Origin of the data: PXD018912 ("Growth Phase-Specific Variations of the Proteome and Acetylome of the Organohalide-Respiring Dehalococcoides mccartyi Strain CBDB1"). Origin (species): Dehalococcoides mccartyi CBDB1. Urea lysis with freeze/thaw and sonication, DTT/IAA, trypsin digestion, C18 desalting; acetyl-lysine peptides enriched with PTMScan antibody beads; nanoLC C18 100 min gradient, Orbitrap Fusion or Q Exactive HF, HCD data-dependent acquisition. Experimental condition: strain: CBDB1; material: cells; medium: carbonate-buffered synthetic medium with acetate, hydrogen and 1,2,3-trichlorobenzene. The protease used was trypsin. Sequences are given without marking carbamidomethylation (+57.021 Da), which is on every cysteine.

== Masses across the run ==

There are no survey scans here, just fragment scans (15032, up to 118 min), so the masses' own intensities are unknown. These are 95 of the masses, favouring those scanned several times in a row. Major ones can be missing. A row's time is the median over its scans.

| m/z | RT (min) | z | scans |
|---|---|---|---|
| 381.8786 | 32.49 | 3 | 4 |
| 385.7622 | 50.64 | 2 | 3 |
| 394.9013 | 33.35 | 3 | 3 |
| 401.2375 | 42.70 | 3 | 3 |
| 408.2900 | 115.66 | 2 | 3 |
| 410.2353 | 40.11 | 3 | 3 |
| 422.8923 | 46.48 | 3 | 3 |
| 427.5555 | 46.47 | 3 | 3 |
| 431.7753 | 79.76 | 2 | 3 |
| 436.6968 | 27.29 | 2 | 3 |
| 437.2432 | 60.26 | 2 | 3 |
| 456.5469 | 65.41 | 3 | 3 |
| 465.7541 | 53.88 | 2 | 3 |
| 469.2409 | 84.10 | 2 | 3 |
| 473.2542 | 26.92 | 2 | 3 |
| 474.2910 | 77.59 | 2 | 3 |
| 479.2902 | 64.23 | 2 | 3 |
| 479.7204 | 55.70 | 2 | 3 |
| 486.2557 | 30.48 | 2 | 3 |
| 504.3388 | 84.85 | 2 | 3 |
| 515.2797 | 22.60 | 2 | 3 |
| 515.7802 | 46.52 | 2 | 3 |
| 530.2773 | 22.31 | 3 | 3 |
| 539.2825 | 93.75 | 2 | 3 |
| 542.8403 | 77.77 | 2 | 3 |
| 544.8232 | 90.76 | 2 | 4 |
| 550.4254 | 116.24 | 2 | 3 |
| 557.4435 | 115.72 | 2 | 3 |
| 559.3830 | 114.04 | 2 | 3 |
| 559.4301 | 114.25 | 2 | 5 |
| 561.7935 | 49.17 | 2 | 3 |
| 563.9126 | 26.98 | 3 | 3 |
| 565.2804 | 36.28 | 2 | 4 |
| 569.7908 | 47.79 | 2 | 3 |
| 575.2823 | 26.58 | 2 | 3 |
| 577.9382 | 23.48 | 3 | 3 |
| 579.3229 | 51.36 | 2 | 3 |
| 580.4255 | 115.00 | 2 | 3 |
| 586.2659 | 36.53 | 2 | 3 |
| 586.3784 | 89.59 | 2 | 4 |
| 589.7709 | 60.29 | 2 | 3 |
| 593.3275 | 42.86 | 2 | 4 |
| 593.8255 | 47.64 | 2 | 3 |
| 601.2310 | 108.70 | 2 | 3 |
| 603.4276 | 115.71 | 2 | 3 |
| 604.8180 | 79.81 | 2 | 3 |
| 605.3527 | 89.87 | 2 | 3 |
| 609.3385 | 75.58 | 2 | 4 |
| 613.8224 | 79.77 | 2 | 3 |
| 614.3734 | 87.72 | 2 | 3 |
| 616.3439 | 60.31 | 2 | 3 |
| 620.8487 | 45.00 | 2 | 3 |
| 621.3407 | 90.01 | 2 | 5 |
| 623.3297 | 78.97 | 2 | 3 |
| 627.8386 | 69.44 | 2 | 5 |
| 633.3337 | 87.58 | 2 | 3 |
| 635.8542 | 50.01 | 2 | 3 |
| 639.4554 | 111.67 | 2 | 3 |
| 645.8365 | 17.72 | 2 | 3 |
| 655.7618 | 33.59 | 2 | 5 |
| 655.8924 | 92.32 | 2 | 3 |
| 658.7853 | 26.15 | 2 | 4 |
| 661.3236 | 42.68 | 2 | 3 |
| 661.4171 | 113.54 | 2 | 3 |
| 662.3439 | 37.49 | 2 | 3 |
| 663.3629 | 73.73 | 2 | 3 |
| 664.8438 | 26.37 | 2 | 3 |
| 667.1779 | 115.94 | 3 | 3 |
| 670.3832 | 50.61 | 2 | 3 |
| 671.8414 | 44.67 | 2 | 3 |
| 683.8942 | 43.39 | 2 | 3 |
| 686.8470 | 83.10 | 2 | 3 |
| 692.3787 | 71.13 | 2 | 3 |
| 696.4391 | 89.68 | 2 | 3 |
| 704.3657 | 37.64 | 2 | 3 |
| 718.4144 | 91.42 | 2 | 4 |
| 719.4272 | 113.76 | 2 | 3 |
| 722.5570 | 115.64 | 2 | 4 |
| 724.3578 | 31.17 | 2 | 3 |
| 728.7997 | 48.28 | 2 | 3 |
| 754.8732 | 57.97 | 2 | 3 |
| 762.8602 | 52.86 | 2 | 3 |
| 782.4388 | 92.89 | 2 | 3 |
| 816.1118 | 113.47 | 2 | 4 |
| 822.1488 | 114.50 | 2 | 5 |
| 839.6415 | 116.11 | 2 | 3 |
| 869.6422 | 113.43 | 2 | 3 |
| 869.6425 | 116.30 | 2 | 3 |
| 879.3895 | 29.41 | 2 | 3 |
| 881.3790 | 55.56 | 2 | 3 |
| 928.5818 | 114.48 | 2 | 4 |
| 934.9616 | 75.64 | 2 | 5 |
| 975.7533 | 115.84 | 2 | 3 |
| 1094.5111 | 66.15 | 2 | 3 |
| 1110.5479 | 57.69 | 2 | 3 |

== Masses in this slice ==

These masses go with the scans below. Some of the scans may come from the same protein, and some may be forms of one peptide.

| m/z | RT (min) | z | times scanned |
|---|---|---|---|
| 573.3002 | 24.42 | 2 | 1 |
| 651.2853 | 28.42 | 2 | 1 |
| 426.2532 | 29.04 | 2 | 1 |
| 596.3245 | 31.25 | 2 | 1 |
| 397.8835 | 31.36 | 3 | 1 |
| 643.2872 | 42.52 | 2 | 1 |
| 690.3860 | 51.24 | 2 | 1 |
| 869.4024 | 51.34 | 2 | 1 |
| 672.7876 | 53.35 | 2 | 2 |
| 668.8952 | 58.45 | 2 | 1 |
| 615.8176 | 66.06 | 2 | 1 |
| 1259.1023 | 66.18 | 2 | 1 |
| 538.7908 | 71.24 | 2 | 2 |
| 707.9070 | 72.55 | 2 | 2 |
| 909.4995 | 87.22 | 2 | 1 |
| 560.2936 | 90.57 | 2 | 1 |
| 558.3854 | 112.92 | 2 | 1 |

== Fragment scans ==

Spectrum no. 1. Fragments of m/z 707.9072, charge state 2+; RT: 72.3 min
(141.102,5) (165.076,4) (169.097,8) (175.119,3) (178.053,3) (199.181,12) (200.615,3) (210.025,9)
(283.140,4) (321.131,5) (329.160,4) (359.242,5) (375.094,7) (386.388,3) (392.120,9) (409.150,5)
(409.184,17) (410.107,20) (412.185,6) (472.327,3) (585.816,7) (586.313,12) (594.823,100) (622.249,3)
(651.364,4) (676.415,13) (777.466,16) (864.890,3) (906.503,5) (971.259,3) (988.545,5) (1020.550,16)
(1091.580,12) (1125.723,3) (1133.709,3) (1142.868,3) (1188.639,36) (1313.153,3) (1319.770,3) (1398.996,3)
First choice: ILPANETGFIAIR [confident]
Source protein: Acetate--CoA ligase (acs, A0A916NZ73)
Ions assigned:
141.102,int PA-28
169.097,int PA
175.119,y1
199.181,a2
283.140,int PAN
359.242,y3
412.185,int PANE
472.327,y4
585.816,y11-18(2+)
586.313,y11-17(2+)
594.823,y11(2+)
651.364,y12(2+)
676.415,y6
777.466,y7
906.503,y8
1020.550,y9
1091.580,y10
1188.639,y11

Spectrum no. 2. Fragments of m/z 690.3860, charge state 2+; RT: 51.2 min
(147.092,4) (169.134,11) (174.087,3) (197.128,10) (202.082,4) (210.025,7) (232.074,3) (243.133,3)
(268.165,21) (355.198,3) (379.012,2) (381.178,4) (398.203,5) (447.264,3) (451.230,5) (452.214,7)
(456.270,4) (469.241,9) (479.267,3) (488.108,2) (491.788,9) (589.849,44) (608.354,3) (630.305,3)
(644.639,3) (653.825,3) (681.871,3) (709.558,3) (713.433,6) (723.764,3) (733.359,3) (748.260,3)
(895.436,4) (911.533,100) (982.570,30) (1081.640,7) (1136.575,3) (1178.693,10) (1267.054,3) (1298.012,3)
First choice: NSPVAPTPIQISR [probable]
Source protein: MarR family transcriptional regulator (Dm11a5_1454, A0A142VBR8)
Ions assigned:
169.134,int PV-28
174.087,a2
197.128,int PV
202.082,b2
268.165,int PVA
355.198,int SPVA
381.178,b4-17
398.203,b4
447.264,y8-18(2+)
451.230,b5-18
452.214,b5-17
456.270,y8(2+)
469.241,b5
491.788,y9(2+)
589.849,y11(2+)
681.871,precursor-17(2+)
713.433,y6
911.533,y8
982.570,y9
1081.640,y10
1178.693,y11

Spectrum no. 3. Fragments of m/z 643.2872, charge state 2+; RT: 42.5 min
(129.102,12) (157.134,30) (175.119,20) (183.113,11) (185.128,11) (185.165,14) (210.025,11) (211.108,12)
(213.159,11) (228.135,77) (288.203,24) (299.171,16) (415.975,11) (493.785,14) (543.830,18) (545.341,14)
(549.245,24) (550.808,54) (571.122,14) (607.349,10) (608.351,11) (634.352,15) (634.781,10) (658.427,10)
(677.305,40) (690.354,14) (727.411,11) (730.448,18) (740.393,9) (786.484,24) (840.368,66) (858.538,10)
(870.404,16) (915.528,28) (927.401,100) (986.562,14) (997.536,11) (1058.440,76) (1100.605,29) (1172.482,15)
First choice: LNMSYQCVDR [confident]
Source protein: Acetate--CoA ligase (acs, A0A916NZ73)
Ions assigned:
175.119,y1
211.108,b2-17
228.135,b2
549.245,y4
634.781,precursor-17(2+)
677.305,y5
840.368,y6
927.401,y7
1058.440,y8
1172.482,y9

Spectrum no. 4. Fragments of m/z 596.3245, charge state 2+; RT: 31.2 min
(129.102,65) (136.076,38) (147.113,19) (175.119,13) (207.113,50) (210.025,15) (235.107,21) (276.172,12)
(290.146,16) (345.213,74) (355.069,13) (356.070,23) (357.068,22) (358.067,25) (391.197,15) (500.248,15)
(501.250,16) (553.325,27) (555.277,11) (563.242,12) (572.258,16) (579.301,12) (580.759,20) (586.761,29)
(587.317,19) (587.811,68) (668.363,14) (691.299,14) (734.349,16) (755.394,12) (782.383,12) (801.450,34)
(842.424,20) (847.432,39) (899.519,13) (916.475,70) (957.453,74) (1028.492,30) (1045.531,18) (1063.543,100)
First choice: KFDTQNLPTK [confident]
Source protein: Acetate--CoA ligase (acs, A0A916NZ73)
Ions assigned:
129.102,y1-18
147.113,y1
276.172,b2
345.213,y3
391.197,b3
587.317,precursor-18(2+)
587.811,precursor-17(2+)
734.349,b6
801.450,y7
847.432,b7
916.475,y8
1045.531,b9
1063.543,y9
Probable co-eluting peptide: YADSSISYASK/2 at m/z 596.28, with b2 235.107, y5 555.277, y6 668.363, y7 755.394, y8 842.424, y9 957.453, y10 1028.492

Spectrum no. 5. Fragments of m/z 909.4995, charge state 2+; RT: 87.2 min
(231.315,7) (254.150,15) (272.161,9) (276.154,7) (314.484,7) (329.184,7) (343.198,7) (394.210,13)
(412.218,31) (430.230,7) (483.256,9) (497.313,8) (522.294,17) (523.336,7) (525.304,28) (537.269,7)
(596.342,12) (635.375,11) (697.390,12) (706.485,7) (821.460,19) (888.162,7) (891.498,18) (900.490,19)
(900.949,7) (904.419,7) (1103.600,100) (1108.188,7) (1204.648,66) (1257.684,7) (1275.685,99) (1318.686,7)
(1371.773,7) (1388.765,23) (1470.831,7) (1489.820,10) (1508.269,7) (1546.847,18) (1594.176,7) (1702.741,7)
First choice: SAIGTIATPEEIIFVEK [confident]
Source protein: Acetate--CoA ligase (acs, A0A916NZ73)
Ions assigned:
254.150,b3-18
272.161,b3
276.154,y2
329.184,b4
343.198,int AIGT
412.218,b5-18
430.230,b5
522.294,y4
525.304,b6-18
596.342,b7-18
635.375,y5
697.390,b8-18
821.460,y15-18(2+)
900.490,precursor-18(2+)
1103.600,y9
1204.648,y10
1257.684,y11-18
1275.685,y11
1388.765,y12
1489.820,y13
1546.847,y14

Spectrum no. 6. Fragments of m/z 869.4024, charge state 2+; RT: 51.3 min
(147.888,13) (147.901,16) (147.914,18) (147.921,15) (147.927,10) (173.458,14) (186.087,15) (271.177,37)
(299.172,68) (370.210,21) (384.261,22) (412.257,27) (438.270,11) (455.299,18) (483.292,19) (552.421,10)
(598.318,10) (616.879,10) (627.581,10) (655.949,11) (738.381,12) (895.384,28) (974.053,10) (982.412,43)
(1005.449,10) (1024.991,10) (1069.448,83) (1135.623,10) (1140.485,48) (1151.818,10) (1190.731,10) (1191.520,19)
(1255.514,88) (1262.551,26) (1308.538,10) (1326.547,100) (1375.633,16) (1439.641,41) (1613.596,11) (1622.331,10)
First choice: GGAILADASSSDEEIM[Oxidation]R [confident]
Source protein: Heptaprenyl diphosphate synthase component II (hepT, A0A916KLX2)
Ions assigned:
186.087,b3
271.177,a4
299.172,b4
384.261,a5
412.257,b5
455.299,a6
483.292,b6
598.318,b7
738.381,b9-18
895.384,y7
982.412,y8
1005.449,y9-64
1069.448,y9
1140.485,y10
1191.520,y11-64
1255.514,y11
1262.551,y12-64
1308.538,y12-18
1326.547,y12
1375.633,y13-64
1439.641,y13

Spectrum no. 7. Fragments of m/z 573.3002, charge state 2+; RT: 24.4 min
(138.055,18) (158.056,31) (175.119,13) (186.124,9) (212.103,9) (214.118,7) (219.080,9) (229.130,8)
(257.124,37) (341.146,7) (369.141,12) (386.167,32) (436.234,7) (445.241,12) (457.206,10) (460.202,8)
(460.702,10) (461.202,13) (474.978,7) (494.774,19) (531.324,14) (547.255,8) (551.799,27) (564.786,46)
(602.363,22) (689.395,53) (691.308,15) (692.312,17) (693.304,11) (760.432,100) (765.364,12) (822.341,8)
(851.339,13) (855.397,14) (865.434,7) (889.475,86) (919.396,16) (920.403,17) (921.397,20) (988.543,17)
First choice: [Carbamyl]-NVEASAEVKR [probable]
Source protein: Acetate--CoA ligase (acs, A0A916NZ73)
Ions assigned:
158.056,b1
175.119,y1
229.130,a2
257.124,b2
369.141,b3-17
386.167,b3
436.234,y8-18(2+)
445.241,y8(2+)
457.206,b4
494.774,y9(2+)
531.324,y4
564.786,precursor-17(2+)
602.363,y5
689.395,y6
760.432,y7
889.475,y8
988.543,y9

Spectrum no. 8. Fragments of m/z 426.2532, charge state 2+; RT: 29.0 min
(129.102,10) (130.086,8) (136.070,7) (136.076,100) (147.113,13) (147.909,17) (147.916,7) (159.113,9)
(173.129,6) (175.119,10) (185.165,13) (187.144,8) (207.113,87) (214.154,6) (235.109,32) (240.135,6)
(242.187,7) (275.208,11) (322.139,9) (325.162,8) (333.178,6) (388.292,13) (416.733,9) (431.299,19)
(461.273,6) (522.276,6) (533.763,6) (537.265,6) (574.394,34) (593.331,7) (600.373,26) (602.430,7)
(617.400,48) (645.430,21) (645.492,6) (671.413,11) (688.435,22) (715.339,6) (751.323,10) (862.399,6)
First choice: YASVLK[Carbamyl]K [possible] or [Carbamyl]-YASVLKK [unlikely]
Source protein: Acetate--CoA ligase (acs, A0A916NZ73), if the peptide is right
Ions assigned (top candidate):
129.102,y1-18
130.086,y1-17
136.076,Imm-Y
147.113,y1
207.113,a2
235.109,b2
322.139,b3
431.299,y3
600.373,y5-17
617.400,y5
671.413,y6-17
688.435,y6

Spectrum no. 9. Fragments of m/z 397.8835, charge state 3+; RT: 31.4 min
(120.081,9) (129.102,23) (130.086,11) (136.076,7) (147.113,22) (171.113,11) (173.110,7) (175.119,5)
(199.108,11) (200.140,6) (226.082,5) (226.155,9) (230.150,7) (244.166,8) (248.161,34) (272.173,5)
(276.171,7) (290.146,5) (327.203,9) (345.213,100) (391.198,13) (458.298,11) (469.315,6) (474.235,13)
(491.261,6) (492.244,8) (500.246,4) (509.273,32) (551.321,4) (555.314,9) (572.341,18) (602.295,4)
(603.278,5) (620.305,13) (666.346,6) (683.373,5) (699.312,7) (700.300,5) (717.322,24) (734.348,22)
Same neutral mass as scan 4, at another charge and at about the same time. The peaks in common include scan 4's b2, b3, b6, y1 and y3.
First choice: KFDTQNLPTK [confident]
Source protein: Acetate--CoA ligase (acs, A0A916NZ73)
Ions assigned:
120.081,Imm-F
129.102,y1-18
130.086,y1-17
147.113,y1
171.113,int PT-28
173.110,y3(2+)
199.108,int PT
230.150,y2-18
248.161,y2
276.171,b2
327.203,y3-18
345.213,y3
391.198,b3
458.298,y4
474.235,b4-18
492.244,b4
555.314,y5-17
572.341,y5
602.295,b5-18
603.278,b5-17
620.305,b5
683.373,y6-17
717.322,b6-17
734.348,b6

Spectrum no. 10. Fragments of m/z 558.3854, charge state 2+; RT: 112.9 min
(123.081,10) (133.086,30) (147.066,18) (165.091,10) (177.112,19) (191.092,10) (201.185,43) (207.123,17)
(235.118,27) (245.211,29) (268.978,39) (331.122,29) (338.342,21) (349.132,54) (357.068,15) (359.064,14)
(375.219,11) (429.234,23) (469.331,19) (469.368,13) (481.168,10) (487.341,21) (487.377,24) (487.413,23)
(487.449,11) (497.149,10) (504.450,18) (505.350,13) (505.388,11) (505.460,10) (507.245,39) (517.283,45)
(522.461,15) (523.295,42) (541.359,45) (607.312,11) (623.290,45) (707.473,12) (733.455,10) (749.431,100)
First choice: no confident match

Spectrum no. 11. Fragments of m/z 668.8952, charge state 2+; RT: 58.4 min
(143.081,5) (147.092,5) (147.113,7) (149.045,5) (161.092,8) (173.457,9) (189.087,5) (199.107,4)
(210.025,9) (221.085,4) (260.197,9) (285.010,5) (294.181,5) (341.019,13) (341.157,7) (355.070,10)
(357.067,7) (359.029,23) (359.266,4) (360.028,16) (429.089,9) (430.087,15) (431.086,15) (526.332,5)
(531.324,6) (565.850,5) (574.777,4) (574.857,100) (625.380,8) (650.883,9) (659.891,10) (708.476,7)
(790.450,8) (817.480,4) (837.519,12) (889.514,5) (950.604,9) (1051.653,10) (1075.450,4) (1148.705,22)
First choice: STPTIEHVLVIK [confident]
Source protein: Acetate--CoA ligase (acs, A0A916NZ73)
Ions assigned:
147.113,y1
161.092,a2
189.087,b2
199.107,int TP
260.197,y2
359.266,y3
526.332,y9(2+)
565.850,y10-18(2+)
574.857,y10(2+)
625.380,y11(2+)
659.891,precursor-18(2+)
708.476,y6
837.519,y7
950.604,y8
1051.653,y9
1148.705,y10

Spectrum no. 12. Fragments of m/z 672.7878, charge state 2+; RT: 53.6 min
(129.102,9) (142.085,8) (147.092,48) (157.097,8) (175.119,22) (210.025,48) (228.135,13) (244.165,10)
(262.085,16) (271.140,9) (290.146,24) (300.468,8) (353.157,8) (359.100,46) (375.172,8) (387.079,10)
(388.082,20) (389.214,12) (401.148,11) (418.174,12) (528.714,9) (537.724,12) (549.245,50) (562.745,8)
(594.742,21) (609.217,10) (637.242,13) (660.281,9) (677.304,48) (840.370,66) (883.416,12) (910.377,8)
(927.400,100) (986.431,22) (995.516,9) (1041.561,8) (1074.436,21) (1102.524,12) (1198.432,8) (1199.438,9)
Against scan 3, this peptide measures about 59.00 Da heavier. Shared peaks include scan 3's y1, y4, y5, y6 and y7.
First choice: [Carbamyl]-LNM[Oxidation]SYQCVDR [probable]
Source protein: Acetate--CoA ligase (acs, A0A916NZ73)
Ions assigned:
129.102,a1
157.097,b1
175.119,y1
262.085,int NM[Oxidation]
271.140,b2
290.146,y2
389.214,y3
401.148,b3-17
418.174,b3
528.714,y8-18(2+)
537.724,y8(2+)
549.245,y4
562.745,y9-64(2+)
594.742,y9(2+)
660.281,y5-17
677.304,y5
840.370,y6
910.377,y7-17
927.400,y7
1074.436,y8

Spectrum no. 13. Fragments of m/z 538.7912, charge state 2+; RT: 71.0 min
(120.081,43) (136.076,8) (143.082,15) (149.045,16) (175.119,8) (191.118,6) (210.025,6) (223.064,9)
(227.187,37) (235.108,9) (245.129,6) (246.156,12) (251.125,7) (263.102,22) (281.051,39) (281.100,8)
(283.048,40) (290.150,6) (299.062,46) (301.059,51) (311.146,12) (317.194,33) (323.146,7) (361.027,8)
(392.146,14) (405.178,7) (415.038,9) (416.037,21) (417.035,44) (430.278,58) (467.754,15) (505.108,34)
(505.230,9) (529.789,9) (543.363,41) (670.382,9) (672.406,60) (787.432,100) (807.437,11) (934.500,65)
First choice: AAFDELLAAR [confident]
Source protein: Acetate--CoA ligase (acs, A0A916NZ73)
Ions assigned:
120.081,Imm-F
143.082,b2
175.119,y1
235.108,int FD-28
246.156,y2
263.102,int FD
290.150,b3
317.194,y3
392.146,int FDE
405.178,b4
430.278,y4
467.754,y8(2+)
505.230,int FDEL
529.789,precursor-18(2+)
543.363,y5
672.406,y6
787.432,y7
934.500,y8

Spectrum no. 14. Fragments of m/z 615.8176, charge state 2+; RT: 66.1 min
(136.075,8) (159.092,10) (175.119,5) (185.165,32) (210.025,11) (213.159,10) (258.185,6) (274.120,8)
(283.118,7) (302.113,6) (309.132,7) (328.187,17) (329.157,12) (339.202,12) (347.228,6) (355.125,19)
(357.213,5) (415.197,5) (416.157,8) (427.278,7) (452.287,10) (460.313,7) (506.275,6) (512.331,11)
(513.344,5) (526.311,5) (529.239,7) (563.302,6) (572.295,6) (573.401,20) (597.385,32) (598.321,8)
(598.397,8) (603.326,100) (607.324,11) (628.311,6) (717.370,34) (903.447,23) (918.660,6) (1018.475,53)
First choice: VLDWNPPYAR [confident]
Source protein: Acetate--CoA ligase (acs, A0A916NZ73)
Ions assigned:
136.075,Imm-Y
159.092,Imm-W
175.119,y1
185.165,a2
213.159,b2
274.120,int DW-28
302.113,int DW
328.187,b3
415.197,int LDW
416.157,int DWN
506.275,y4
529.239,int LDWN
603.326,y5
628.311,b5
717.370,y6
903.447,y7
1018.475,y8

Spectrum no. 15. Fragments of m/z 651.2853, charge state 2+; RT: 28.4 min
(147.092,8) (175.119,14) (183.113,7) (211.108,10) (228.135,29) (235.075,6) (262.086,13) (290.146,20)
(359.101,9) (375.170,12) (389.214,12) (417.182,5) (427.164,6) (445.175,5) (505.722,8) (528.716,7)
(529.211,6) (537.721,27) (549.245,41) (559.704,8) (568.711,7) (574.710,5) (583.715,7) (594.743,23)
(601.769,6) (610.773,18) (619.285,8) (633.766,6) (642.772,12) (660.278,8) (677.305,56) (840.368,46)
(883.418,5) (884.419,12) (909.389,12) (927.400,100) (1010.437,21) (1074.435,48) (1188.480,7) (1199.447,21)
Against scan 3, the neutral mass is about 16.00 Da heavier. Recurring here: scan 3's b2, y1, y4, y5, y6 and y7. Moved by the same mass: scan 3's y8 to 1074.435, y9 to 1188.480.
First choice: LNM[Oxidation]SYQCVDR [confident]
Source protein: Acetate--CoA ligase (acs, A0A916NZ73)
Ions assigned:
175.119,y1
211.108,b2-17
228.135,b2
235.075,int M[Oxidation]S
262.086,int NM[Oxidation]
290.146,y2
375.170,b3
389.214,y3
445.175,b4-17
505.722,y8-64(2+)
528.716,y8-18(2+)
529.211,y8-17(2+)
537.721,y8(2+)
549.245,y4
594.743,y9(2+)
619.285,precursor-64(2+)
642.772,precursor-17(2+)
660.278,y5-17
677.305,y5
840.368,y6
909.389,y7-18
927.400,y7
1010.437,y8-64
1074.435,y8
1188.480,y9

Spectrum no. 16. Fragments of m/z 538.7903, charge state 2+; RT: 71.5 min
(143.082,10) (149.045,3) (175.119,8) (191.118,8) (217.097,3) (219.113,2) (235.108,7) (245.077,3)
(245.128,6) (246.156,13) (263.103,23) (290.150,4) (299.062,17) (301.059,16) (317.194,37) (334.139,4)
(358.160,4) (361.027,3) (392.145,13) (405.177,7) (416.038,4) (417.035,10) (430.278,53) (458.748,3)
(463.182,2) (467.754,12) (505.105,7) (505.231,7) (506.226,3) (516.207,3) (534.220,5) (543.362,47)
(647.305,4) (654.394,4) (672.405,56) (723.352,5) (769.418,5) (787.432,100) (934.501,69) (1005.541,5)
Same precursor as scan 13. Shared peaks include that scan's y2, y3, y4, y5, y6, y7, y8 and y8(2+).
First choice: AAFDELLAAR [confident]
Source protein: Acetate--CoA ligase (acs, A0A916NZ73)
Ions assigned:
143.082,b2
175.119,y1
191.118,int AF-28
219.113,int AF
235.108,int FD-28
245.077,int DE
246.156,y2
263.103,int FD
290.150,b3
317.194,y3
334.139,int AFD
358.160,int DEL
392.145,int FDE
405.177,b4
430.278,y4
458.748,y8-18(2+)
463.182,int AFDE
467.754,y8(2+)
505.231,int FDEL
506.226,a5
516.207,b5-18
534.220,b5
543.362,y5
647.305,b6
654.394,y6-18
672.405,y6
769.418,y7-18
787.432,y7
934.501,y8
1005.541,y9

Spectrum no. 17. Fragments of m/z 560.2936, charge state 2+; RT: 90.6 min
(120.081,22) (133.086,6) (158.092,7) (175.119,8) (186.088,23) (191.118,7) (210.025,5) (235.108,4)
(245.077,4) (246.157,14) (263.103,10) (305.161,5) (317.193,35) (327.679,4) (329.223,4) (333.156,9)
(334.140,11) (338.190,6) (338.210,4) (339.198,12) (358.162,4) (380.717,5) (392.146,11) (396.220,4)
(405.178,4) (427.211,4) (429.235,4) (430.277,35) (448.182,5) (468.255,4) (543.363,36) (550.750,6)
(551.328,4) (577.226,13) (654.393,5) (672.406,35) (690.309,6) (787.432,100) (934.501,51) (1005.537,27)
Compared with scan 13, this peptide measures about 43.00 Da heavier. Shared peaks include that scan's y1, y2, y3, y4, y5, y6, y7 and y8. Shifted by that mass: scan 13's b2 to 186.088, b3 to 333.156, b4 to 448.182.
First choice: [Carbamyl]-AAFDELLAAR [probable]
Source protein: Acetate--CoA ligase (acs, A0A916NZ73)
Ions assigned:
120.081,Imm-F
158.092,a2
175.119,y1
186.088,b2
235.108,int FD-28
245.077,int DE
246.157,y2
263.103,int FD
305.161,a3
317.193,y3
333.156,b3
334.140,int AFD
358.162,int DEL
392.146,int FDE
430.277,y4
448.182,b4
543.363,y5
577.226,b5
654.393,y6-18
672.406,y6
690.309,b6
787.432,y7
934.501,y8
1005.537,y9

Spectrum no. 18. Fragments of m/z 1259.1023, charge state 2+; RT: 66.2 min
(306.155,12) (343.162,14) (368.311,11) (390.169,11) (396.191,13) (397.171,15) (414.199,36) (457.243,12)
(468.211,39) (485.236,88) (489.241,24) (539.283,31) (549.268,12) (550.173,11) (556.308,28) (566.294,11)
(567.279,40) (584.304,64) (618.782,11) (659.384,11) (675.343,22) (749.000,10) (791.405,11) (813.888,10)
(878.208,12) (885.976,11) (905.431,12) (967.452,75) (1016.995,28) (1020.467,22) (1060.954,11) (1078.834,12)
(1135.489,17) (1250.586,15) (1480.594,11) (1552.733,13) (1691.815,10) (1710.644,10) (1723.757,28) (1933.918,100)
First choice: AVANEVPIGDTTTLDDETSVNEAR [probable]
Source protein: Acetate--CoA ligase (acs, A0A916NZ73)
Ions assigned:
343.162,int NEV
414.199,int VANE
457.243,a5
468.211,b5-17
485.236,b5
489.241,y4
556.308,a6
566.294,b6-18
567.279,b6-17
584.304,b6
675.343,y6
905.431,y8
967.452,y18(2+)
1016.995,y19(2+)
1020.467,y9
1135.489,y10
1250.586,precursor-17(2+)
1723.757,y16
1933.918,y18

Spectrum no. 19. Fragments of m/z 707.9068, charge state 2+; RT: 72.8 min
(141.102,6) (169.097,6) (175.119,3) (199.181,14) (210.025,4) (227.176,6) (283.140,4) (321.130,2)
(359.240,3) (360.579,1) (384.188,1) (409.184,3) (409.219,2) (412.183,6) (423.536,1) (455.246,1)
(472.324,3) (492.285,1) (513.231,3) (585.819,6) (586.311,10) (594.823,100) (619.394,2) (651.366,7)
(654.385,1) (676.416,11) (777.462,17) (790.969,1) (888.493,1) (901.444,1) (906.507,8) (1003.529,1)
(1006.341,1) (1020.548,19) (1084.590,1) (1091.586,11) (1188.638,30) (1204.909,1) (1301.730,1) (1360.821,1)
The same precursor as scan 1. Shared peaks include scan 1's y6, y7, y8, y9, y10, y11, y11(2+) and y12(2+).
First choice: ILPANETGFIAIR [confident]
Source protein: Acetate--CoA ligase (acs, A0A916NZ73)
Ions assigned:
141.102,int PA-28
169.097,int PA
175.119,y1
199.181,a2
227.176,b2
283.140,int PAN
359.240,y3
412.183,int PANE
472.324,y4
492.285,b5-17
513.231,int PANET
585.819,y11-18(2+)
586.311,y11-17(2+)
594.823,y11(2+)
619.394,y5
651.366,y12(2+)
676.416,y6
777.462,y7
888.493,y8-18
906.507,y8
1003.529,y9-17
1020.548,y9
1091.586,y10
1188.638,y11
1301.730,y12

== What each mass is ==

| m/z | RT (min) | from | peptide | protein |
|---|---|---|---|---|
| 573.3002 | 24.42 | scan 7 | [Carbamyl]-NVEASAEVKR | acs |
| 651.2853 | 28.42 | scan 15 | LNM[Oxidation]SYQCVDR | acs |
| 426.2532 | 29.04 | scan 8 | YASVLK[Carbamyl]K (only a guess) | acs, if the peptide is right |
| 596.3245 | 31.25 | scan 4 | KFDTQNLPTK | acs |
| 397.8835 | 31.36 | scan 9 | KFDTQNLPTK | acs |
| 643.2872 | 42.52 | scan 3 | LNMSYQCVDR | acs |
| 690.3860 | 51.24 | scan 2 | NSPVAPTPIQISR | MarR family transcriptional regulator (A0A142VBR8) |
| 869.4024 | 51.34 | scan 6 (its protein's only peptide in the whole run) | GGAILADASSSDEEIM[Oxidation]R | hepT (rests on one peptide) |
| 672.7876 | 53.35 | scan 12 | [Carbamyl]-LNM[Oxidation]SYQCVDR | acs |
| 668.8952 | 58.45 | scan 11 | STPTIEHVLVIK | acs |
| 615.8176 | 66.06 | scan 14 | VLDWNPPYAR | acs |
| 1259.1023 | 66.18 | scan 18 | AVANEVPIGDTTTLDDETSVNEAR | acs |
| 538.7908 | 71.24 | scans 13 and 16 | AAFDELLAAR | acs |
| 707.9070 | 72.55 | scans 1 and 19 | ILPANETGFIAIR | acs |
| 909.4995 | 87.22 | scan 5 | SAIGTIATPEEIIFVEK | acs |
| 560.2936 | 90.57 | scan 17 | [Carbamyl]-AAFDELLAAR | acs |
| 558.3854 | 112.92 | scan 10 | not assigned | - |

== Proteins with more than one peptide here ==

- Scans 1, 3, 4, 5, 7, 9, 11, 12, 13, 14, 15, 16, 17, 18 and 19: 9 peptides of Acetate--CoA ligase (acs, A0A916NZ73). These scans cover residues 7-16, 56-65, 72-81, 205-216, 452-464, 565-574, 582-598 and 614-647 of its 652 residues. Scan 8 may belong here too.